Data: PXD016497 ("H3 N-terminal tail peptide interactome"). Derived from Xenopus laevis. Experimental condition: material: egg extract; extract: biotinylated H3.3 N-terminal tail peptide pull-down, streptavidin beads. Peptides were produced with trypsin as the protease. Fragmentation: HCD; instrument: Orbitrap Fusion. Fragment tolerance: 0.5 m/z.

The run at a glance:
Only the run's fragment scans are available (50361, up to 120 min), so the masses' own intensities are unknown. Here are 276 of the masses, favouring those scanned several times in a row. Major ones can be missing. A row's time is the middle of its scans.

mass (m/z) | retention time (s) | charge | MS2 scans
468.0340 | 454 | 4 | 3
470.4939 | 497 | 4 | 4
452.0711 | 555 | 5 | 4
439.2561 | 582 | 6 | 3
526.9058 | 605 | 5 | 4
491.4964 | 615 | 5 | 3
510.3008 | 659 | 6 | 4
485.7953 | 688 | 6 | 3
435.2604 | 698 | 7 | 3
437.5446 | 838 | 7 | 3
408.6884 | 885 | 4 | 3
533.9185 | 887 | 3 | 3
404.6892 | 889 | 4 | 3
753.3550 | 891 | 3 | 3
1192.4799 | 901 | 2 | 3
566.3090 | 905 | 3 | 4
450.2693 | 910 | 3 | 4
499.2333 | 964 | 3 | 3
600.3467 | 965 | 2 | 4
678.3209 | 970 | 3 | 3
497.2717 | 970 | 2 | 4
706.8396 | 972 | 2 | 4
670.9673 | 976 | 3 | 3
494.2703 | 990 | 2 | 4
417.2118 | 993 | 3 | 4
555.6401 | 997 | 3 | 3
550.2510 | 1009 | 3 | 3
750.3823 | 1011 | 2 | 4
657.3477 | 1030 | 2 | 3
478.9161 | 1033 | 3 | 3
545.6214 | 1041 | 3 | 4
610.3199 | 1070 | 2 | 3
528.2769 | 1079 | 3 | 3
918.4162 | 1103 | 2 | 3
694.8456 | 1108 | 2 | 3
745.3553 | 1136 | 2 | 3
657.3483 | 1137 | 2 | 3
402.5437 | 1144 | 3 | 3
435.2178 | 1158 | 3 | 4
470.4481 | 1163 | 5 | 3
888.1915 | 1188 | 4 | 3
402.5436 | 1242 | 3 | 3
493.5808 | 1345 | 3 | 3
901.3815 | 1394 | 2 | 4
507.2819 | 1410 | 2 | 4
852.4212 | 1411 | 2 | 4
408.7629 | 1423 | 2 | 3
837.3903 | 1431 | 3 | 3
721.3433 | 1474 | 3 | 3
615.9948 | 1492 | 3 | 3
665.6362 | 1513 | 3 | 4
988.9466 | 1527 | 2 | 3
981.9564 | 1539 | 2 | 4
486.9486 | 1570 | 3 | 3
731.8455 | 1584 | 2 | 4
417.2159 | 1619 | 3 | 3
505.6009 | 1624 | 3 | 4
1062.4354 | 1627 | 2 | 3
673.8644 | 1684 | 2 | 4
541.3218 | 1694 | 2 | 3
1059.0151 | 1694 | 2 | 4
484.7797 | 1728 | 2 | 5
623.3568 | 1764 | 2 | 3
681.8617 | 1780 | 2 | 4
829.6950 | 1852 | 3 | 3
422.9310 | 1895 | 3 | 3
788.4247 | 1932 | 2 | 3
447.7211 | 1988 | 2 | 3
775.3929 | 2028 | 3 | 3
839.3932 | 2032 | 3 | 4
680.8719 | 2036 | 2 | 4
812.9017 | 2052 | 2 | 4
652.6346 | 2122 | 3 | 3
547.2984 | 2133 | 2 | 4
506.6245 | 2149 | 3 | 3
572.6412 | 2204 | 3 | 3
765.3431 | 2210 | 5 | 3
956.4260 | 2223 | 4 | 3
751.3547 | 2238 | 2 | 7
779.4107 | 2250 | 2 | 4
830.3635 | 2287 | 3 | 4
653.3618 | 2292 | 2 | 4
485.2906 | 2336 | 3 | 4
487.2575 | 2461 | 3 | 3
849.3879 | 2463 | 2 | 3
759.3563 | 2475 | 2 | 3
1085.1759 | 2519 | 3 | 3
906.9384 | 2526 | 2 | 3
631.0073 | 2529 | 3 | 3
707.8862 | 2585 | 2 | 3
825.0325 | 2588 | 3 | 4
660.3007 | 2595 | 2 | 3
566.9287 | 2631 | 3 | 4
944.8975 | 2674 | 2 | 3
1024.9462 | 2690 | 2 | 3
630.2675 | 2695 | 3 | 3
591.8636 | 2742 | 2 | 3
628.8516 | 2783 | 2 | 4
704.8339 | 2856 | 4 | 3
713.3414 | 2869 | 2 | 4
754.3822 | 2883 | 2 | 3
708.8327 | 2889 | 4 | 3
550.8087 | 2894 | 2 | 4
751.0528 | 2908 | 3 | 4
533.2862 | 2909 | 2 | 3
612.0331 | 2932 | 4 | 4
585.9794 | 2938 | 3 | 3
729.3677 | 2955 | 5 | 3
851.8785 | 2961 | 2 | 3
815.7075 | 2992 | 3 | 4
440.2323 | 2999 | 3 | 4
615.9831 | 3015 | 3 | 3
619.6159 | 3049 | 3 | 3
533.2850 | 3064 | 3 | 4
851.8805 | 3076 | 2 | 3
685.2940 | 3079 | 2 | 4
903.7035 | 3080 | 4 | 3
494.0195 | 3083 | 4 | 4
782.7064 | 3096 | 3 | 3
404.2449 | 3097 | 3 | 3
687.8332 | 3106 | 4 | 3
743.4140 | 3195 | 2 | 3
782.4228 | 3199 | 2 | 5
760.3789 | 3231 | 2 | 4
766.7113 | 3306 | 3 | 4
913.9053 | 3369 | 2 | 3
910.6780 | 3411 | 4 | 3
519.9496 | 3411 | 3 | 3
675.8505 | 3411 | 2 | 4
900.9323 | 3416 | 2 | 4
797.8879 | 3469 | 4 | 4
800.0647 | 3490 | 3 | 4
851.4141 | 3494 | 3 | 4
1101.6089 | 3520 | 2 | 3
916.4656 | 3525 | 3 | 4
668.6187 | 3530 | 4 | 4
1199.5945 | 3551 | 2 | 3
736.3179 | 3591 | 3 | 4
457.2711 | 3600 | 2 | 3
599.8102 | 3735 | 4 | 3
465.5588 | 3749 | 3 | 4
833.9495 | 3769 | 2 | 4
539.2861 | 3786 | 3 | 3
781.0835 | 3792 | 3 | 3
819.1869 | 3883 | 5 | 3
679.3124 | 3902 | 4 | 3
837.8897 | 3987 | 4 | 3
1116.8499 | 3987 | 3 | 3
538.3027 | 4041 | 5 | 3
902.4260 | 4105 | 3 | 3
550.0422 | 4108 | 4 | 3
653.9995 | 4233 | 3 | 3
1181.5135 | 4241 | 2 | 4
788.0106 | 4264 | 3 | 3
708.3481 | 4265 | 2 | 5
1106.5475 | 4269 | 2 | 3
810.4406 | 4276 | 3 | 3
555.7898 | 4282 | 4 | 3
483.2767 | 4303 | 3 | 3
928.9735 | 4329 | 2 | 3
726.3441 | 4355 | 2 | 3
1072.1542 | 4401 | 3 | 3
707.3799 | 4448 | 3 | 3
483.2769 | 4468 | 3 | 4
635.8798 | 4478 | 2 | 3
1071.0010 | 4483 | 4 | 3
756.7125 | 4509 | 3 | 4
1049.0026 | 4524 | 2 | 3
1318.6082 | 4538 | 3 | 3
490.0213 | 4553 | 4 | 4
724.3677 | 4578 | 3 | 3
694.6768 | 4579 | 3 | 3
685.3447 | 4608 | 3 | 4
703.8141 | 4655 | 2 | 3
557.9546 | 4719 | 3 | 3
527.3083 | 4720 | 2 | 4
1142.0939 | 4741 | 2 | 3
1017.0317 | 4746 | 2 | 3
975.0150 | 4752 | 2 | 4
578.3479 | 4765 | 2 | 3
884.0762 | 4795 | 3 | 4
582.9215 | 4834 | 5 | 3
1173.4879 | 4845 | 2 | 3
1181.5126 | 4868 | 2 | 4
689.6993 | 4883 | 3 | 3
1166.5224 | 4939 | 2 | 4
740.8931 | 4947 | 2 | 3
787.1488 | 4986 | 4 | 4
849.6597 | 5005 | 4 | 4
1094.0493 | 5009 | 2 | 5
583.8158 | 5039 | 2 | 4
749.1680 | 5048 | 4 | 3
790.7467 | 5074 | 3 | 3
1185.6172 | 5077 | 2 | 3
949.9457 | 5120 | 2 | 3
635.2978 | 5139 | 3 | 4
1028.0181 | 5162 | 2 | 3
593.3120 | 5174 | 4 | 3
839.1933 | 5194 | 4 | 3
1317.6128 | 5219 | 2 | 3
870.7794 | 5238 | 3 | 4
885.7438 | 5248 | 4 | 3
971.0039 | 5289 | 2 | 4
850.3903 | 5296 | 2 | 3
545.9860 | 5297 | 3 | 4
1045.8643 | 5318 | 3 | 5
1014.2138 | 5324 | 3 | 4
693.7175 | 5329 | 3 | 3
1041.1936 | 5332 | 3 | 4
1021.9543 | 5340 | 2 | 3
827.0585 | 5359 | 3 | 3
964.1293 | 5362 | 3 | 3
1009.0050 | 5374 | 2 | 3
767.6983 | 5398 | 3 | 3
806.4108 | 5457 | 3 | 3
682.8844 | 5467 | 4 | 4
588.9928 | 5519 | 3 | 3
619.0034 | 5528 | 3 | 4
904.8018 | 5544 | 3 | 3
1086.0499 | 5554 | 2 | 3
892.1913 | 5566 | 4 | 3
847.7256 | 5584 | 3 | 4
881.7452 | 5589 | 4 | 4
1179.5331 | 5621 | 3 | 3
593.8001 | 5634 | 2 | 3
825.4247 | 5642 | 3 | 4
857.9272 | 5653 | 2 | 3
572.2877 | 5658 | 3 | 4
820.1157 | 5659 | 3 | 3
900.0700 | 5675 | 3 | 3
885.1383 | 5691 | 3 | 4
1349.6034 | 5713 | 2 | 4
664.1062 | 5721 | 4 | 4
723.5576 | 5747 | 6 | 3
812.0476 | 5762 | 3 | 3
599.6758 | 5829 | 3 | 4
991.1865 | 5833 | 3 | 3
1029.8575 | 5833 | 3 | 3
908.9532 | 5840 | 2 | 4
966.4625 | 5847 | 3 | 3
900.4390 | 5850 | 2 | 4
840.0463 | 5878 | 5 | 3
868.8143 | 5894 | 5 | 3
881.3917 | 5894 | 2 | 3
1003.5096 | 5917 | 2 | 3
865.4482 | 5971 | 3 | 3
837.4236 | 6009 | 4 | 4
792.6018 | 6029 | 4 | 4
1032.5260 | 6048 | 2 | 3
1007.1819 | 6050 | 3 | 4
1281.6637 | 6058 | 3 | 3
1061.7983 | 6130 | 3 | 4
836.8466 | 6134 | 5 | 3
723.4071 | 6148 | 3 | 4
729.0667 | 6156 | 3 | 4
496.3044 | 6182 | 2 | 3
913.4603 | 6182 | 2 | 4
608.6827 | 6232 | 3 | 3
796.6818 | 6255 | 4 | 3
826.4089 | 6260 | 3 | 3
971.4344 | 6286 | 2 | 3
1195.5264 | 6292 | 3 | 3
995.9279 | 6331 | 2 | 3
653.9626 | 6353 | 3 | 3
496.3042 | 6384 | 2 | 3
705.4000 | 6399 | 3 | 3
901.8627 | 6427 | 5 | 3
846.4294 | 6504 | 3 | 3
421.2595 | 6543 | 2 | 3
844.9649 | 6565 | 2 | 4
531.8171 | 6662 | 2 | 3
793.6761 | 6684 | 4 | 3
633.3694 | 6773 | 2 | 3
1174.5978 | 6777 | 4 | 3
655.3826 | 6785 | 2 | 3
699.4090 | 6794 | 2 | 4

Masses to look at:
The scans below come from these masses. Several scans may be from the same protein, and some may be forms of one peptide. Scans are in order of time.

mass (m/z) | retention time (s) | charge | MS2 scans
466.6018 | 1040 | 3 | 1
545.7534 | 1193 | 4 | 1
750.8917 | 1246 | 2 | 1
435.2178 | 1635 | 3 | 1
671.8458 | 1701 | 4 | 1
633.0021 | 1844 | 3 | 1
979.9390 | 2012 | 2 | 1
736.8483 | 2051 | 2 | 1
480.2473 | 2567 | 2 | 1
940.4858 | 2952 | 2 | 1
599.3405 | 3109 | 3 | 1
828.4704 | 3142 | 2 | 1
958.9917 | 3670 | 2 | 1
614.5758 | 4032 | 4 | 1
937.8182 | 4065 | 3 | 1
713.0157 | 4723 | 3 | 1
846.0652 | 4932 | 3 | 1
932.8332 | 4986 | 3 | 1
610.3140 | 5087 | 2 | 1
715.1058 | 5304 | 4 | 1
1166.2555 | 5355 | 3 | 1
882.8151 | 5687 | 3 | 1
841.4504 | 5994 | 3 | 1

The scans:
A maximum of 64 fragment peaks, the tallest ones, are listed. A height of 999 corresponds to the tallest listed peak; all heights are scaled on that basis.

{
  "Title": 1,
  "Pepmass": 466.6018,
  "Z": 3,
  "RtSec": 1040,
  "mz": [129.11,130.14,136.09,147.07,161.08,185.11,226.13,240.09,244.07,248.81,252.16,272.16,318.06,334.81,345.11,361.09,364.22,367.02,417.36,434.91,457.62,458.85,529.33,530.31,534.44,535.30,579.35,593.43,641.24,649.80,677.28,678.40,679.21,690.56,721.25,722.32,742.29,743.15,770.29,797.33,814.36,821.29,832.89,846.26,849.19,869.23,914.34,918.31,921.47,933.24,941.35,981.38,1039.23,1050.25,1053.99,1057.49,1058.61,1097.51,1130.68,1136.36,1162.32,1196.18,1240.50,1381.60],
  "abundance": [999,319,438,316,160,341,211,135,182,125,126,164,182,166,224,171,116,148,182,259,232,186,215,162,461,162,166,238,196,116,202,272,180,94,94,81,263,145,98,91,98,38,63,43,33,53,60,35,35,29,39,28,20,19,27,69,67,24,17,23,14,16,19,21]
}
ID: VLKDQHFLVGNK 99%
Source protein: a variant or close relative of glutathione transferase (gsta1.L, A0A8J0V488)
Fragment assignments:
129.11,y1-H2O
147.07,y1
185.11,a2
244.07,y2-NH3
272.16,y7+++
318.06,y3
361.09,b6++ or b9+++
417.36,y4
434.91,b7++
529.33,y9++
593.43,y10++
649.80,y11++
677.28,y6
721.25,b6
797.33,y7-NH3
814.36,y7
981.38,b8
1057.49,y9

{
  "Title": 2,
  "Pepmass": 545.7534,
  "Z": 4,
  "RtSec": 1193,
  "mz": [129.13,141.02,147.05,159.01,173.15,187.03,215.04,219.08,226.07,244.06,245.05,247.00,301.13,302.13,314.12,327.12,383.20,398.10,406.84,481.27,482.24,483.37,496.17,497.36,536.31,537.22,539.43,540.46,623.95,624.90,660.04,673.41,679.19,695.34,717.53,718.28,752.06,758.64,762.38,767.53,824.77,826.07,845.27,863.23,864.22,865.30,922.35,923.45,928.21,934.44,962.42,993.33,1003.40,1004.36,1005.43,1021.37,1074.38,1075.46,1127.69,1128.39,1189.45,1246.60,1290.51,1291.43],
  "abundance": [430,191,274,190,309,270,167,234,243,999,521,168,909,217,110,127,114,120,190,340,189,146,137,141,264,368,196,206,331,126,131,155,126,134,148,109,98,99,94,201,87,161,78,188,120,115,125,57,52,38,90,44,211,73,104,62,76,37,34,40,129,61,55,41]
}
ID: ADVDMDTDAPQVSHKPGGDPK 98%
Source protein: Cytoplasmic dynein 1 heavy chain 1 (XELAEV_18041192mg, A0A974H5A4)
Fragment assignments:
129.13,y1-H2O
147.05,y1
159.01,a2
187.03,b2
226.07,y2-H2O
244.06,y2
383.20,b4-H2O
398.10,y4-H2O
623.95,y12++
673.41,b13++
767.53,y15++
824.77,y16++
863.23,b8
864.22,b8 iso1
922.35,y9
923.45,y9 iso1
934.44,b9
1021.37,y10
1246.60,y12

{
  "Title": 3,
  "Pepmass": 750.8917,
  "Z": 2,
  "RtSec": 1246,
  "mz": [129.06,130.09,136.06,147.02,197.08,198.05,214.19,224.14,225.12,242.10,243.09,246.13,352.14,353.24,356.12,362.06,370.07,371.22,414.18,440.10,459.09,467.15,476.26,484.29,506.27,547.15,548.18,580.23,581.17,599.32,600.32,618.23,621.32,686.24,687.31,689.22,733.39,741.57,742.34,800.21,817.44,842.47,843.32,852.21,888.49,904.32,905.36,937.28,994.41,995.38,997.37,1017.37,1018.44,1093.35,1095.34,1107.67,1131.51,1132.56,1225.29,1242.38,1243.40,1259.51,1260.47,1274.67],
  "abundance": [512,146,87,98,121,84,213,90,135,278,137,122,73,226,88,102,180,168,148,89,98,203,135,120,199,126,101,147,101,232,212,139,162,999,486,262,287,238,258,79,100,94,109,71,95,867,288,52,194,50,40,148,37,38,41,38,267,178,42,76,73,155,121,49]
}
ID: QLQNISQAAANSGAK 99%
Source protein: Cytoplasmic dynein 1 heavy chain 1 (XELAEV_18041192mg, A0A974H5A4)
Fragment assignments:
129.06,y1-H2O
147.02,y1
214.19,a2
225.12,b2-NH3
242.10,b2
352.14,b3-H2O
362.06,y4
370.07,b3
459.09,y5-NH3
467.15,b4-NH3
476.26,y5
547.15,y6
580.23,b5-NH3
618.23,y7
689.22,y8
800.21,y9-NH3
817.44,y9
904.32,y10
905.36,y10 iso1
937.28,b9-NH3
997.37,a10
1017.37,y11
1018.44,y11 iso1
1131.51,y12
1132.56,y12 iso1
1242.38,y13-NH3
1243.40,y13-NH3 iso1
1259.51,y13
1260.47,y13 iso1

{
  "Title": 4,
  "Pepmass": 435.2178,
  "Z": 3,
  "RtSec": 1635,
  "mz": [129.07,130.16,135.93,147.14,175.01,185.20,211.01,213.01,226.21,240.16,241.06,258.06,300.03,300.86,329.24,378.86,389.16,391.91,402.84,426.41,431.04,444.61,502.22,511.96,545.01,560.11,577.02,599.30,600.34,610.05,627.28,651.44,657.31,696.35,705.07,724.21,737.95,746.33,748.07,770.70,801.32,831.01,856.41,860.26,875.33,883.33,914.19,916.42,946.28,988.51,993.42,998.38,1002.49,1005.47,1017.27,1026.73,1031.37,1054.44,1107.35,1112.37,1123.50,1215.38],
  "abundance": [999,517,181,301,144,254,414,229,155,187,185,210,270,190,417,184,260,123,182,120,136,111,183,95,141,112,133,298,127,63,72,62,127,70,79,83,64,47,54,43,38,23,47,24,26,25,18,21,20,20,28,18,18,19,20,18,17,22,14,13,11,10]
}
ID: EQEGRGESARGK 35%
Source protein: Uncharacterized protein (XELAEV_18045797mg, A0A974H503), if the peptide is right
Fragment assignments:
129.07,y1-H2O
147.14,y1
240.16,b2-H2O
258.06,b2
329.24,b6++
431.04,y8++ or y4
657.31,b6
856.41,b8-NH3
860.26,y8

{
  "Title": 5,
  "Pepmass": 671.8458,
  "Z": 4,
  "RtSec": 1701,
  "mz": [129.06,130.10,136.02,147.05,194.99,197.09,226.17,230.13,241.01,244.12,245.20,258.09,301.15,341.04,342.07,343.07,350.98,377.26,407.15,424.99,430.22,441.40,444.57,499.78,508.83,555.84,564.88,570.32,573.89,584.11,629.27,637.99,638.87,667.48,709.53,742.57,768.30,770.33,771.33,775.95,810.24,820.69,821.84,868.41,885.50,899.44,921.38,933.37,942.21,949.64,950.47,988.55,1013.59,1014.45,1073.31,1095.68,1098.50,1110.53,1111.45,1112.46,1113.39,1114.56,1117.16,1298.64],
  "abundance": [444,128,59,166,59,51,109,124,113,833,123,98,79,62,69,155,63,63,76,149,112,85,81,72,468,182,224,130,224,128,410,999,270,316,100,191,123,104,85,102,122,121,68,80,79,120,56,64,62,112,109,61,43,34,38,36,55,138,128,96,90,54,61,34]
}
ID: QETTAEKQETQTAKPVEDEVVVPK 99%
Source protein: Tacc3 protein (tacc3.L, A0JMR5)
Fragment assignments:
129.06,y1-H2O
147.05,y1
226.17,y2-H2O
230.13,a2
241.01,b2-NH3
244.12,y2
258.09,b2
341.04,b3-H2O
342.07,b3-NH3
343.07,y3
555.84,y10++
573.89,b10++
637.99,b11++
667.48,precursor-H2O++++
742.57,y20+++ or b20-H2O+++
768.30,y7-NH3
820.69,y15++
899.44,b8-NH3
1013.59,y9
1014.45,y9 iso1
1110.53,y10

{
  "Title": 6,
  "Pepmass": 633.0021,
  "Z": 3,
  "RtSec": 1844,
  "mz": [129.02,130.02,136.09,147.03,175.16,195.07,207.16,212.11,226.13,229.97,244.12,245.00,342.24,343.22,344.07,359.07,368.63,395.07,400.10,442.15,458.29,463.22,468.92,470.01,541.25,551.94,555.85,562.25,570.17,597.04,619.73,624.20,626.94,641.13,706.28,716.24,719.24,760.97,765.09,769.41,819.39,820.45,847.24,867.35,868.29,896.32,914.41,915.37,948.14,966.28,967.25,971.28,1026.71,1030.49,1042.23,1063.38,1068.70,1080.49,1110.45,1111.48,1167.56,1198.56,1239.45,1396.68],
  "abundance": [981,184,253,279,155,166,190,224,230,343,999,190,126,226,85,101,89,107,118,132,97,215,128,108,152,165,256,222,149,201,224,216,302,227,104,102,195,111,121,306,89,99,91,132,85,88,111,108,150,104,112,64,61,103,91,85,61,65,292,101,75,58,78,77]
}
Relative to scan 5, this peptide measures about 787.37 Da lighter. Recurring here: scan 5's y1, y2, y3, y10, y10++ and y15++.
ID: QETQTAKPVEDEVVVPK 98%
Source protein: Tacc3 protein (tacc3.L, A0JMR5)
Fragment assignments:
129.02,y1-H2O
147.03,y1
226.13,y2-H2O
229.97,a2
244.12,y2
343.22,y3
359.07,b3
442.15,y4
541.25,y5
555.85,y10++
570.17,b5-H2O
619.73,y11++
626.94,precursor-H2O+++
706.28,y13++
719.24,b13-H2O++
760.97,y14-H2O++
820.45,y15++
914.41,y8
1110.45,y10
1111.48,y10 iso1

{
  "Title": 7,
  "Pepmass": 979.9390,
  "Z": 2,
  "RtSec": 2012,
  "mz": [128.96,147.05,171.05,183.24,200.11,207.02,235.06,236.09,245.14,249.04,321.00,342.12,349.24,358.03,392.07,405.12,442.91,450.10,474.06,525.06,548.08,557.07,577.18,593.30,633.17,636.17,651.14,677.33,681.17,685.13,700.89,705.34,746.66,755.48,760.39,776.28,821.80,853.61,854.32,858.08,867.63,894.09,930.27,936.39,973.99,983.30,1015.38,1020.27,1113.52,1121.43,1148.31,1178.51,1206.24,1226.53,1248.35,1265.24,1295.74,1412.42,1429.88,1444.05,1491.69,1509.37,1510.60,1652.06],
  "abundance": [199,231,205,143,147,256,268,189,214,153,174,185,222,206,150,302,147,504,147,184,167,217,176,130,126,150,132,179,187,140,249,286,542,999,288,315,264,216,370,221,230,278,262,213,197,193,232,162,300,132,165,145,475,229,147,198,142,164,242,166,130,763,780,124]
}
ID: AYNTPFSGTEDAQQQSSK 99%
Source protein: AT-rich interactive domain-containing protein 1A (LOC108707477, A0A8J0UCR6)
Fragment assignments:
128.96,y1-H2O
147.05,y1
207.02,a2
235.06,b2
321.00,y3 or a3
349.24,b3
450.10,b4
577.18,y5
633.17,y12++
677.33,b6-NH3
705.34,y6
755.48,y14++
776.28,y7
1020.27,y9
1121.43,y10
1178.51,y11
1510.60,b14

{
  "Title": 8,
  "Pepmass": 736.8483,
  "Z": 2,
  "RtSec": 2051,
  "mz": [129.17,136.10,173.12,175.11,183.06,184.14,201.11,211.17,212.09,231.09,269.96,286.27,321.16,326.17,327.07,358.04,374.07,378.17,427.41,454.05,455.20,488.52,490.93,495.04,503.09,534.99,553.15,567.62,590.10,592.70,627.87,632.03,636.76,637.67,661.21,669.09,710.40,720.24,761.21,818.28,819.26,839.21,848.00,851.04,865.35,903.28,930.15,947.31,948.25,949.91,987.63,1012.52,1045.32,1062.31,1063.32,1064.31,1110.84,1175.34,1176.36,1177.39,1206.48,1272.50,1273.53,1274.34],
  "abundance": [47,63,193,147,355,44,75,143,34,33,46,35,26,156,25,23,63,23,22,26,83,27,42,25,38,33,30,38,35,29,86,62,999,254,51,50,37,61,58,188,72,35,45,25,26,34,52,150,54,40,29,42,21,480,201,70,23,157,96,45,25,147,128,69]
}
ID: SIPLDEGEEEAQR 99%
Source protein: Cytoplasmic dynein 1 heavy chain 1 (XELAEV_18041192mg, A0A974H5A4)
Fragment assignments:
173.12,a2
175.11,y1
183.06,b2-H2O
201.11,b2
269.96,a3
374.07,y3
503.09,y4
627.87,y11-H2O++
632.03,y5
636.76,y11++
761.21,y6
818.28,y7
819.26,y7 iso1
947.31,y8
948.25,y8 iso1
1045.32,y9-NH3
1062.31,y9
1063.32,y9 iso1
1175.34,y10
1176.36,y10 iso1
1272.50,y11
1273.53,y11 iso1

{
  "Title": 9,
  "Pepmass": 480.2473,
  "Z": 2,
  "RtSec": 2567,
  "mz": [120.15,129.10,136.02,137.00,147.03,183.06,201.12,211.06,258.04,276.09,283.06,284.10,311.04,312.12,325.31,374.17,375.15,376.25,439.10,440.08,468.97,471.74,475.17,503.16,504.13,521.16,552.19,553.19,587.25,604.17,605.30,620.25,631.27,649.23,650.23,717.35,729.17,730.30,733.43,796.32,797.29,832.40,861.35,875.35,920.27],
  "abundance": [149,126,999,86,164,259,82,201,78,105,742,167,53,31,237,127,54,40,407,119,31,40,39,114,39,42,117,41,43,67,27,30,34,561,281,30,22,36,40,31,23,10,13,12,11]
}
ID: YFPIYEK 99%
Source protein: glutathione transferase (gsta1.L, A0A8J0V488)
Fragment assignments:
120.15,F immonium
129.10,y1-H2O
147.03,y1
258.04,y2-H2O
276.09,y2
283.06,a2
311.04,b2
325.31,y5++
439.10,y3
440.08,y3 iso1
503.16,b4-H2O
504.13,b4-H2O iso1
521.16,b4
552.19,y4
553.19,y4 iso1
631.27,y5-H2O
649.23,y5
650.23,y5 iso1
796.32,y6

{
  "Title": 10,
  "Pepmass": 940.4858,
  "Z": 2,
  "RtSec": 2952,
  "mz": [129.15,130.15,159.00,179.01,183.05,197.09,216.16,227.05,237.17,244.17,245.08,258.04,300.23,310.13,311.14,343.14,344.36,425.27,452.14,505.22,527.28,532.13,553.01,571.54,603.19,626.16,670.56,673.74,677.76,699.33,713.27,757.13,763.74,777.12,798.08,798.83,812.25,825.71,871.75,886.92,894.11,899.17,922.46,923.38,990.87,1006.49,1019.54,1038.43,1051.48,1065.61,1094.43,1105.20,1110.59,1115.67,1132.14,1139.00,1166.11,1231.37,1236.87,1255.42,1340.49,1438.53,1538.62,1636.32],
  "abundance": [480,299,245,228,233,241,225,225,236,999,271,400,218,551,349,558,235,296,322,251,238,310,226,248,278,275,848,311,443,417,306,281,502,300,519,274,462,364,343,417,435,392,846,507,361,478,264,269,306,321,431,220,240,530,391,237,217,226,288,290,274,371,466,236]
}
Relative to scan 6, this peptide measures about 17.03 Da lighter. Shared peaks include that scan's y2, y3 and y10.
ID: [Gln->pyro-Glu]-QETQTAKPVEDEVVVPK 90%
Source protein: Tacc3 protein (tacc3.L, A0JMR5)
Fragment assignments:
129.15,y1-H2O
227.05,y2-NH3
244.17,y2
343.14,y3
425.27,y4-NH3 or b8-H2O++
452.14,b4-H2O
553.01,b5-H2O
670.56,y6 or b12++
1110.59,y10
1438.53,b13
1538.62,y14

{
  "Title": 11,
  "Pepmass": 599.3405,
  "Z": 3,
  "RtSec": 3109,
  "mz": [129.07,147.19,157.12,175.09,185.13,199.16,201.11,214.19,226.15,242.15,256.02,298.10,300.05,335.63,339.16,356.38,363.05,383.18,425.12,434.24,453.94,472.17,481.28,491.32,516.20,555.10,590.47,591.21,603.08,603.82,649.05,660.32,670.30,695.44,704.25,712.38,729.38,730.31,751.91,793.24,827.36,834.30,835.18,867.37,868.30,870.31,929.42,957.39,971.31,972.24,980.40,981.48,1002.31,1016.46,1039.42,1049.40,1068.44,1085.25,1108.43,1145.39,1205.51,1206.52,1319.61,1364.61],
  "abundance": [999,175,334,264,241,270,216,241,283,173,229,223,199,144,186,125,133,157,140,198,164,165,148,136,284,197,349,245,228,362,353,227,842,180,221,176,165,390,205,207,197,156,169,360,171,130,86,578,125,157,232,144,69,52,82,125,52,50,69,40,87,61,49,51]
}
ID: KFLSDPQIHTILVER 99%
Source protein: Cytoplasmic dynein 1 heavy chain 1 (XELAEV_18041192mg, A0A974H5A4)
Fragment assignments:
157.12,y1-H2O
175.09,y1
356.38,b9+++
425.12,y7-H2O++
434.24,y7++
516.20,y4
555.10,y9++
591.21,b5
603.82,y10++
670.30,b6-H2O
695.44,y12-H2O++
704.25,y12++
712.38,y6-H2O
730.31,y6
751.91,y13-H2O++
834.30,y14++
867.37,y7
868.30,y7 iso1
929.42,b8
980.40,y8
981.48,y8 iso1
1049.40,b9-NH3
1108.43,y9
1205.51,y10
1206.52,y10 iso1

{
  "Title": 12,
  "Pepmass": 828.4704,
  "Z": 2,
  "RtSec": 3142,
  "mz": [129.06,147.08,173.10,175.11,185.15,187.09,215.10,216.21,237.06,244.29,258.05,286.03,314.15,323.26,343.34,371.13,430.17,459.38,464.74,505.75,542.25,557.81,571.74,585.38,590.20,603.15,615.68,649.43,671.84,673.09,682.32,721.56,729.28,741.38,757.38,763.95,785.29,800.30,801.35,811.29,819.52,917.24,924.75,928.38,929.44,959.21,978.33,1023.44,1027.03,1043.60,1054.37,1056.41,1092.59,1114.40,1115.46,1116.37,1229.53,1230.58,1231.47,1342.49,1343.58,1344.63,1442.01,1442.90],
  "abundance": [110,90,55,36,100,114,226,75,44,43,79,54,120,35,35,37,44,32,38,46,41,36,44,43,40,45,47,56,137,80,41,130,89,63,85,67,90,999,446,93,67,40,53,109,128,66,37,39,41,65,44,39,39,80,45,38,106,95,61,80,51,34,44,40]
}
ID: TLVIDADKPISSQLR 99%
Source protein: Cytoplasmic dynein 1 heavy chain 1 (XELAEV_18041192mg, A0A974H5A4)
Fragment assignments:
175.11,y1
187.09,a2
215.10,b2
286.03,a3
314.15,b3
464.74,y8++
542.25,b5
557.81,y10++
590.20,y5
671.84,y12++
721.56,y13++
800.30,y7
801.35,y7 iso1
819.52,precursor-H2O++
928.38,y8
1043.60,y9
1114.40,y10
1115.46,y10 iso1
1229.53,y11
1230.58,y11 iso1
1342.49,y12
1343.58,y12 iso1

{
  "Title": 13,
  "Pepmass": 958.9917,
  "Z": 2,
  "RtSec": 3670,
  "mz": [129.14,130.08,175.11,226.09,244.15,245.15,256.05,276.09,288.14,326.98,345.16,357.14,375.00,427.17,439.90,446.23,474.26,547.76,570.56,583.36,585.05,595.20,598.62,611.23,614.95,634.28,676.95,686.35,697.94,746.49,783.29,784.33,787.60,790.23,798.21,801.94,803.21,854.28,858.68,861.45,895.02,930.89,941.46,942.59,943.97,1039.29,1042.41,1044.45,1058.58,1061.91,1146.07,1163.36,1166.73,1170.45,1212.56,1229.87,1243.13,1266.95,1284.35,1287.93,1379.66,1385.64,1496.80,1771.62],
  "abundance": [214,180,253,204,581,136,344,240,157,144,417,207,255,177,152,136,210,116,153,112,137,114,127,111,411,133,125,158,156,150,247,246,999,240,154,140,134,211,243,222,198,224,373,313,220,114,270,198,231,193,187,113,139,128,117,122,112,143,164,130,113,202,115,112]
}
ID: unassigned

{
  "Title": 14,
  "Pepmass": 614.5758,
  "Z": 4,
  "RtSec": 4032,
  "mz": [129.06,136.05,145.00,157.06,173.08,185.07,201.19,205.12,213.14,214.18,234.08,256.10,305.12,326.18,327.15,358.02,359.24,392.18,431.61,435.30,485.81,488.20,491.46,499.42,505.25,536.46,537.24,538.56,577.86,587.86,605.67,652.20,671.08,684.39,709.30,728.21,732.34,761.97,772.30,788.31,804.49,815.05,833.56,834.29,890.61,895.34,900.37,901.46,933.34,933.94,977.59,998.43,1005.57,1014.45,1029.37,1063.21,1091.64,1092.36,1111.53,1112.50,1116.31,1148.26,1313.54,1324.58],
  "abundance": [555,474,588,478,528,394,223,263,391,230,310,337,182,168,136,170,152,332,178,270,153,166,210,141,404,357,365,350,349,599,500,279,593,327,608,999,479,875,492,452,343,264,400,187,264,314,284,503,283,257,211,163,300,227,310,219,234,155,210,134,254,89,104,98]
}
ID: ATTGDGSSILDRAVIEHNLLSASK 99%
Source protein: COP9 signalosome complex subunit 4 (cops4.L, A2RRW9)
Fragment assignments:
129.06,y1-H2O
145.00,a2
173.08,b2
234.08,y2
256.10,b3-H2O
305.12,y3
392.18,y4
435.30,y8++
488.20,y5-NH3
505.25,y5
587.86,b12++
671.08,y19+++
709.30,y20+++
728.21,y21+++
732.34,y7
761.97,y22+++
772.30,b9-H2O
833.56,y15++
933.34,y17++
998.43,y9
1005.57,y19++
1063.21,y20++
1091.64,y21++
1111.53,y10
1112.50,y10 iso1

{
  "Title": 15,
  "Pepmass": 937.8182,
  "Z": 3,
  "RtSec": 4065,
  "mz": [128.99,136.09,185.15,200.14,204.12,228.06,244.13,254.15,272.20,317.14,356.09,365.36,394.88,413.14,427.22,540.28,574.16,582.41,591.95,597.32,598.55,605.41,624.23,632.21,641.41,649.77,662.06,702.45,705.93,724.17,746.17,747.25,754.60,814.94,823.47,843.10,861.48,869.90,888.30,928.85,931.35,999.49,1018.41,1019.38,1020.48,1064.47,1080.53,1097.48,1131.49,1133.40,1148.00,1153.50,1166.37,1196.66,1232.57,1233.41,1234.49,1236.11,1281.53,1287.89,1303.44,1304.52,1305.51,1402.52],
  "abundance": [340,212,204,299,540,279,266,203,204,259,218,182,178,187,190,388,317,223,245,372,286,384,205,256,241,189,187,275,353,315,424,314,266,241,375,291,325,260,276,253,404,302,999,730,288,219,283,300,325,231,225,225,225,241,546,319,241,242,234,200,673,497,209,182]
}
ID: QSKPVTTPEEIAQVATISANGDQEIGK 99%
Source protein: 60 kDa heat shock protein, mitochondrial (hspd1.L, A0A1L8EX90)
Fragment assignments:
128.99,y1-H2O
204.12,y2
317.14,y3
413.14,a4
540.28,b5
574.16,y5
624.23,b6-NH3
641.41,b12++ or b6
746.17,y7
931.35,y9
1018.41,y10
1019.38,y10 iso1
1080.53,b10-NH3
1097.48,b10
1131.49,y11
1232.57,y12
1233.41,y12 iso1
1281.53,b12
1303.44,y13
1304.52,y13 iso1
1402.52,y14

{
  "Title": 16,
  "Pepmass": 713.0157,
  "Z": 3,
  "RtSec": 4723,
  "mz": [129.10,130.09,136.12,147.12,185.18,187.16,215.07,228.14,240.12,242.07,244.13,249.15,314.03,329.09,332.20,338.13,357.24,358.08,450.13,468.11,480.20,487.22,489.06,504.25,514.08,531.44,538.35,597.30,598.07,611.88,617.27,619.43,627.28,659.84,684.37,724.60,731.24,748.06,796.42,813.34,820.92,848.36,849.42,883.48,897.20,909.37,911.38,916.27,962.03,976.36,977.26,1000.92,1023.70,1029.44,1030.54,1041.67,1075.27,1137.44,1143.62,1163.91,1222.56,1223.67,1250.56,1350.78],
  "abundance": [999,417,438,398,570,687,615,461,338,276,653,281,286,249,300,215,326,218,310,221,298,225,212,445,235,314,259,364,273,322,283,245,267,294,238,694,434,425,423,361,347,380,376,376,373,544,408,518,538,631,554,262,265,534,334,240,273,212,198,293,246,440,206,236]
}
ID: ITSDELQQFVQNHFTSSR 99%
Source protein: Cytochrome b-c1 complex subunit 2, mitochondrial (XELAEV_18047636mg, A0A974H1R4)
Fragment assignments:
187.16,a2
215.07,b2
450.13,y4
489.06,y8++
531.44,y13+++ or b9++
538.35,y9++
597.30,y5
611.88,y10++
796.42,y13++
848.36,y7
962.03,y16++
976.36,y8
1075.27,y9
1143.62,b10-H2O
1222.56,y10
1350.78,y11

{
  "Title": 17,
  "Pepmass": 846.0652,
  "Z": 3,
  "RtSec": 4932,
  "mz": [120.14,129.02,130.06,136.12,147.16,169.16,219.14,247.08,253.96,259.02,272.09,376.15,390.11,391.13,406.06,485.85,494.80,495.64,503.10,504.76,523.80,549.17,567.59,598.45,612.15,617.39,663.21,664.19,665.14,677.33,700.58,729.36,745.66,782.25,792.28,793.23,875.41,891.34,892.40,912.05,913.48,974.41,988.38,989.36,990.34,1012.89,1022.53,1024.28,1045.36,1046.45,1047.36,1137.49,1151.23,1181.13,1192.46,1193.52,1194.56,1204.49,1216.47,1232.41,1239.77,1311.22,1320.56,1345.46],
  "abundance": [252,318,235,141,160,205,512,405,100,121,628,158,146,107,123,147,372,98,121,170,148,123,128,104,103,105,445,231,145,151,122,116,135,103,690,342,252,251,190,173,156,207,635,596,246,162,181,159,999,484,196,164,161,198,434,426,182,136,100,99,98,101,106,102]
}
ID: not identified

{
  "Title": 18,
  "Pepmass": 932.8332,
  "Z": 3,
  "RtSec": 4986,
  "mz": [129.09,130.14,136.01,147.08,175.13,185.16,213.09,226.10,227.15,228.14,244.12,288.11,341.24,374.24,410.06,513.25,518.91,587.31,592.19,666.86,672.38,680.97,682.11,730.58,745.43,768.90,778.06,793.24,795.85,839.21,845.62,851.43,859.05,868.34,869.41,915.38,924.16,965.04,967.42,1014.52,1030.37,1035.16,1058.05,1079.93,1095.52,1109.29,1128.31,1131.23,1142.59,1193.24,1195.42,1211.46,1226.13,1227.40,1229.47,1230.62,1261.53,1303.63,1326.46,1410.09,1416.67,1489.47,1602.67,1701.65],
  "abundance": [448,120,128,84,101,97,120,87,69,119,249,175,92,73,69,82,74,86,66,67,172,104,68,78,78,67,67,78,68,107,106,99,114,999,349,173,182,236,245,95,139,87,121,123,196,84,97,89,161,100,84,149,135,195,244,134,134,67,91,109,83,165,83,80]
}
ID: VIYHLDEEETPYLVKVPVPATDIR 99%
Source protein: Segment polarity protein dishevelled homolog DVL-2 (dvl2, P51142)
Fragment assignments:
136.01,Y immonium
175.13,y1
213.09,b2
288.11,y2
513.25,b4
672.38,y6
745.43,b12++
851.43,b14++
868.34,y8
869.41,y8 iso1
915.38,b15++
965.04,b16++
967.42,y9
1095.52,y10
1128.31,b9
1142.59,y20++
1211.46,b10-H2O or y21++
1229.47,b10
1230.62,b10 iso1
1326.46,b11
1489.47,b12
1602.67,b13
1701.65,b14

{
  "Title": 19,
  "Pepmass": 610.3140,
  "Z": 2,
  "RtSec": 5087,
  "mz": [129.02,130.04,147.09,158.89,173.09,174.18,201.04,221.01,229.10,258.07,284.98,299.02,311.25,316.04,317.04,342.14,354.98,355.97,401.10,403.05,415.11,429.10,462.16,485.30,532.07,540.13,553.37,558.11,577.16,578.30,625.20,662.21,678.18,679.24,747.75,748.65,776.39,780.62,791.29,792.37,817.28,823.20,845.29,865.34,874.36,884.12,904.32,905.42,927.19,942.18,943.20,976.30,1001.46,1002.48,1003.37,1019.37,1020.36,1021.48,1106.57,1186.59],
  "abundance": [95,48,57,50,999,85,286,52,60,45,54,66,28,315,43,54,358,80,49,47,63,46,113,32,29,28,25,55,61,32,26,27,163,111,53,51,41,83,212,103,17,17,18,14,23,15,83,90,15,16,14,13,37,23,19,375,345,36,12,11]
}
ID: SIDLLTDWEK 99%
Source protein: Cytoplasmic dynein 1 heavy chain 1 (XELAEV_18041192mg, A0A974H5A4)
Fragment assignments:
129.02,y1-H2O
147.09,y1
158.89,W immonium
173.09,a2
201.04,b2
258.07,y2-H2O
299.02,b3-NH3
316.04,b3
401.10,a4
429.10,b4
462.16,y3
577.16,y4
625.20,b6-H2O
678.18,y5
791.29,y6
792.37,y6 iso1
904.32,y7
1001.46,y8-H2O
1019.37,y8

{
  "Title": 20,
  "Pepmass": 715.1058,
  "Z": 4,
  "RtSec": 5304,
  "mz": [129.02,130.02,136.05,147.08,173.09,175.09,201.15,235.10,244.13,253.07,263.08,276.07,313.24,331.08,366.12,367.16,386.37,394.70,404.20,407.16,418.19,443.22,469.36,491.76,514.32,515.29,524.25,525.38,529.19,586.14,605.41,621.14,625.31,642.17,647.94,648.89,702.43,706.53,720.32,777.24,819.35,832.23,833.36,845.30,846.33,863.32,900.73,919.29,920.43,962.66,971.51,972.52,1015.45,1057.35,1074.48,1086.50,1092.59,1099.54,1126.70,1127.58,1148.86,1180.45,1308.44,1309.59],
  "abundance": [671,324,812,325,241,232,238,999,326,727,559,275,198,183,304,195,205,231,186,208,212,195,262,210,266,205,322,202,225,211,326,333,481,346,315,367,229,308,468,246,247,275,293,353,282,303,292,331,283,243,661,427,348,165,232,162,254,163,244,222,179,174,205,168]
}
ID: DHLYGTLDPNTREWTDGLFTHVLR as its M+1 isotope 80% or DHLYGTLDPN[Deamidated]TREWTDGLFTHVLR 5%
A deamidated peptide is hard to tell from a heavier isotope of the unmodified one.
Source protein: Cytoplasmic dynein 1 heavy chain 1 (XELAEV_18041192mg, A0A974H5A4)
Fragment assignments (top candidate):
136.05,Y immonium
175.09,y1
235.10,b2-H2O
253.07,b2
313.24,y5++
366.12,b3
443.22,y7++
524.25,y4
529.19,b4
586.14,b5
625.31,y5
647.94,y16+++
900.73,b15++
962.66,y16-H2O++
971.51,y16++
1057.35,y9

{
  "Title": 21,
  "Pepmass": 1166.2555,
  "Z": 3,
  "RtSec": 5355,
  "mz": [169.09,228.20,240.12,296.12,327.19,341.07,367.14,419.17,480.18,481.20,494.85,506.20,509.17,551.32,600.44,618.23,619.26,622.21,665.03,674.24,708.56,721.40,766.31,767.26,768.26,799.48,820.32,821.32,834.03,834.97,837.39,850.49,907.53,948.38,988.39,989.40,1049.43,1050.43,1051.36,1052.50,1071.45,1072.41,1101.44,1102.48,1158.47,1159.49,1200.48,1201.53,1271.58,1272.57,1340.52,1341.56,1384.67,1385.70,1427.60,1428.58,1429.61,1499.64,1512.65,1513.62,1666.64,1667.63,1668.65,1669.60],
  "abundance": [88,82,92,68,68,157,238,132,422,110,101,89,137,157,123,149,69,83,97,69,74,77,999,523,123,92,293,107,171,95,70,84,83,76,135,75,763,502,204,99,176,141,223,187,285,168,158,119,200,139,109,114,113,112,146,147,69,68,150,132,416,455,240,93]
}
ID: ASHALPQDPAIVQSSLGSAPAASYQPSVPYSPFR 99%
Source protein: Protein LSM14 homolog B-A (lsm14b-a, Q68FI1)
Fragment assignments:
296.12,b3
367.14,b4
419.17,y3
480.18,b5
481.20,b5 iso1
494.85,b10++
506.20,y4
551.32,b11++
665.03,b13++
708.56,b14++
766.31,y6
767.26,y6 iso1
820.32,b8
821.32,b8 iso1
834.03,y15++
837.39,b17++
988.39,b10
989.40,b10 iso1
1049.43,y9
1050.43,y9 iso1
1101.44,b11
1102.48,b11 iso1
1200.48,b12
1201.53,b12 iso1
1340.52,y11
1341.56,y11 iso1
1427.60,y12
1428.58,y12 iso1
1666.64,y15
1667.63,y15 iso1

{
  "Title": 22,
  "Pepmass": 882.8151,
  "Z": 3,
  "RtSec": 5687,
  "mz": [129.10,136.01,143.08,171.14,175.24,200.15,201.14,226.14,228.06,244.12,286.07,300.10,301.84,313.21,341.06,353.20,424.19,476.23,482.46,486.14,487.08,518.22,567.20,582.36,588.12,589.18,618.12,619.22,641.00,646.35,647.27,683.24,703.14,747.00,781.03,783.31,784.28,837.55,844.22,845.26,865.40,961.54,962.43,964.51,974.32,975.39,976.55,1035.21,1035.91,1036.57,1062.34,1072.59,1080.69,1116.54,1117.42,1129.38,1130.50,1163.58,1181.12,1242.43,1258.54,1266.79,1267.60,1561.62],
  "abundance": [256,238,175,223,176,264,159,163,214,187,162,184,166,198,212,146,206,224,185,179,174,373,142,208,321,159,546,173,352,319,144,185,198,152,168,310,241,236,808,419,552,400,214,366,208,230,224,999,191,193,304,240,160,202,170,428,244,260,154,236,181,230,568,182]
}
ID: VLRPQVTAVAQQILGEVPEPQDMK 90%
Source protein: Cytoplasmic dynein 1 heavy chain 1 (XELAEV_18041192mg, A0A974H5A4)
Fragment assignments:
341.06,a3
518.22,b10++
582.36,b11++
618.12,y5
619.22,y5 iso1
646.35,b12++
703.14,b13++
844.22,y7
845.26,y7 iso1
865.40,b8
964.51,b9
1129.38,y10
1130.50,y10 iso1
1163.58,b11
1242.43,y11

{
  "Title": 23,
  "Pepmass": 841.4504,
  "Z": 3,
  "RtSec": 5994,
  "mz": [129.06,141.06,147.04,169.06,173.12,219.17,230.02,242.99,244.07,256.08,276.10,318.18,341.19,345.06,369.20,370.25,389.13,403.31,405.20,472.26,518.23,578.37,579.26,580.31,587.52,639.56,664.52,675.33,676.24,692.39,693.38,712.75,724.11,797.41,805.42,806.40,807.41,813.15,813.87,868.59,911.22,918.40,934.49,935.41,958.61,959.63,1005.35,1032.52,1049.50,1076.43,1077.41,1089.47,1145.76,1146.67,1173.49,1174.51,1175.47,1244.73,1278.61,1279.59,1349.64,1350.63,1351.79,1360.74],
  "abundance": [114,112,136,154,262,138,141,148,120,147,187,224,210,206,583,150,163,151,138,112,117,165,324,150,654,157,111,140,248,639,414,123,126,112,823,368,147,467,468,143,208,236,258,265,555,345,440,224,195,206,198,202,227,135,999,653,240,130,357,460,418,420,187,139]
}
ID: RLVPLLLEDGGDAPASLESALEEK 99%
Source protein: a variant or close relative of Cytoplasmic dynein 1 heavy chain 1 (XELAEV_18041192mg, A0A974H5A4)
Fragment assignments:
129.06,a1 or y1-H2O
147.04,y1
276.10,y2
341.19,a3
369.20,b3
370.25,b3 iso1
403.31,b7++ or y7++
405.20,y3
518.23,y4
579.26,b5
580.31,b5 iso1
675.33,b13++ or b6-NH3
676.24,y6
692.39,b6
724.11,b14++
805.42,b7 or y7
918.40,y8
934.49,b8
958.61,b19-H2O++
1005.35,y9
1032.52,b9-NH3
1049.50,b9
1076.43,y10
1089.47,b10-NH3
1173.49,y11
1174.51,y11 iso1
1278.61,b12
1349.64,b13
1350.63,b13 iso1

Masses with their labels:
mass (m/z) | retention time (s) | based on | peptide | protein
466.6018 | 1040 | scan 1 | VLKDQHFLVGNK | a variant or close relative of gsta1.L
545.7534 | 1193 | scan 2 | ADVDMDTDAPQVSHKPGGDPK | Cytoplasmic dynein 1 heavy chain 1 (A0A974H5A4)
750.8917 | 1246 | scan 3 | QLQNISQAAANSGAK | Cytoplasmic dynein 1 heavy chain 1 (A0A974H5A4)
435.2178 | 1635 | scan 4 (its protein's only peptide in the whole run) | EQEGRGESARGK (only a guess) | Uncharacterized protein (A0A974H503), if the peptide is right (rests on one peptide)
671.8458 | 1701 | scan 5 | QETTAEKQETQTAKPVEDEVVVPK | tacc3.L
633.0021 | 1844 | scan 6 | QETQTAKPVEDEVVVPK | tacc3.L
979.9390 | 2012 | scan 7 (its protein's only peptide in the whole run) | AYNTPFSGTEDAQQQSSK | AT-rich interactive domain-containing protein 1A (A0A8J0UCR6) (rests on one peptide)
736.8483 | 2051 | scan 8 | SIPLDEGEEEAQR | Cytoplasmic dynein 1 heavy chain 1 (A0A974H5A4)
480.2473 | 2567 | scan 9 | YFPIYEK | gsta1.L
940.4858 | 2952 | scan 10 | [Gln->pyro-Glu]-QETQTAKPVEDEVVVPK | tacc3.L
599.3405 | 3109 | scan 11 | KFLSDPQIHTILVER | Cytoplasmic dynein 1 heavy chain 1 (A0A974H5A4)
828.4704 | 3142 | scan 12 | TLVIDADKPISSQLR | Cytoplasmic dynein 1 heavy chain 1 (A0A974H5A4)
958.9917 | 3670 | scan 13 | unassigned | -
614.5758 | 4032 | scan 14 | ATTGDGSSILDRAVIEHNLLSASK | cops4.L
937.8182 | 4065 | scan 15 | QSKPVTTPEEIAQVATISANGDQEIGK | hspd1.L
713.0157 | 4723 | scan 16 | ITSDELQQFVQNHFTSSR | Cytochrome b-c1 complex subunit 2, mitochondrial (A0A974H1R4)
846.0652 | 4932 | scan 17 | unassigned | -
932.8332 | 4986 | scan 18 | VIYHLDEEETPYLVKVPVPATDIR | dvl2
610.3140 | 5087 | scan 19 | SIDLLTDWEK | Cytoplasmic dynein 1 heavy chain 1 (A0A974H5A4)
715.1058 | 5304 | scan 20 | DHLYGTLDPNTREWTDGLFTHVLR as its M+1 isotope (uncertain) | Cytoplasmic dynein 1 heavy chain 1 (A0A974H5A4)
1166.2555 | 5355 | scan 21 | ASHALPQDPAIVQSSLGSAPAASYQPSVPYSPFR | lsm14b-a
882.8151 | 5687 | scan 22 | VLRPQVTAVAQQILGEVPEPQDMK | Cytoplasmic dynein 1 heavy chain 1 (A0A974H5A4)
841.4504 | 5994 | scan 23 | RLVPLLLEDGGDAPASLESALEEK | a variant or close relative of Cytoplasmic dynein 1 heavy chain 1 (A0A974H5A4)

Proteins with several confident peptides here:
- Scans 1 and 9: 2 peptides of glutathione transferase (gsta1.L, A0A8J0V488) or of its close relatives.
- Scans 2, 3, 8, 11, 12, 19, 20, 22 and 23: 9 peptides of Cytoplasmic dynein 1 heavy chain 1 (XELAEV_18041192mg, A0A974H5A4) or of its close relatives.
- Scans 5, 6 and 10: 2 peptides of Tacc3 protein (tacc3.L, A0JMR5). These scans cover residues 360-383 of its 884 residues.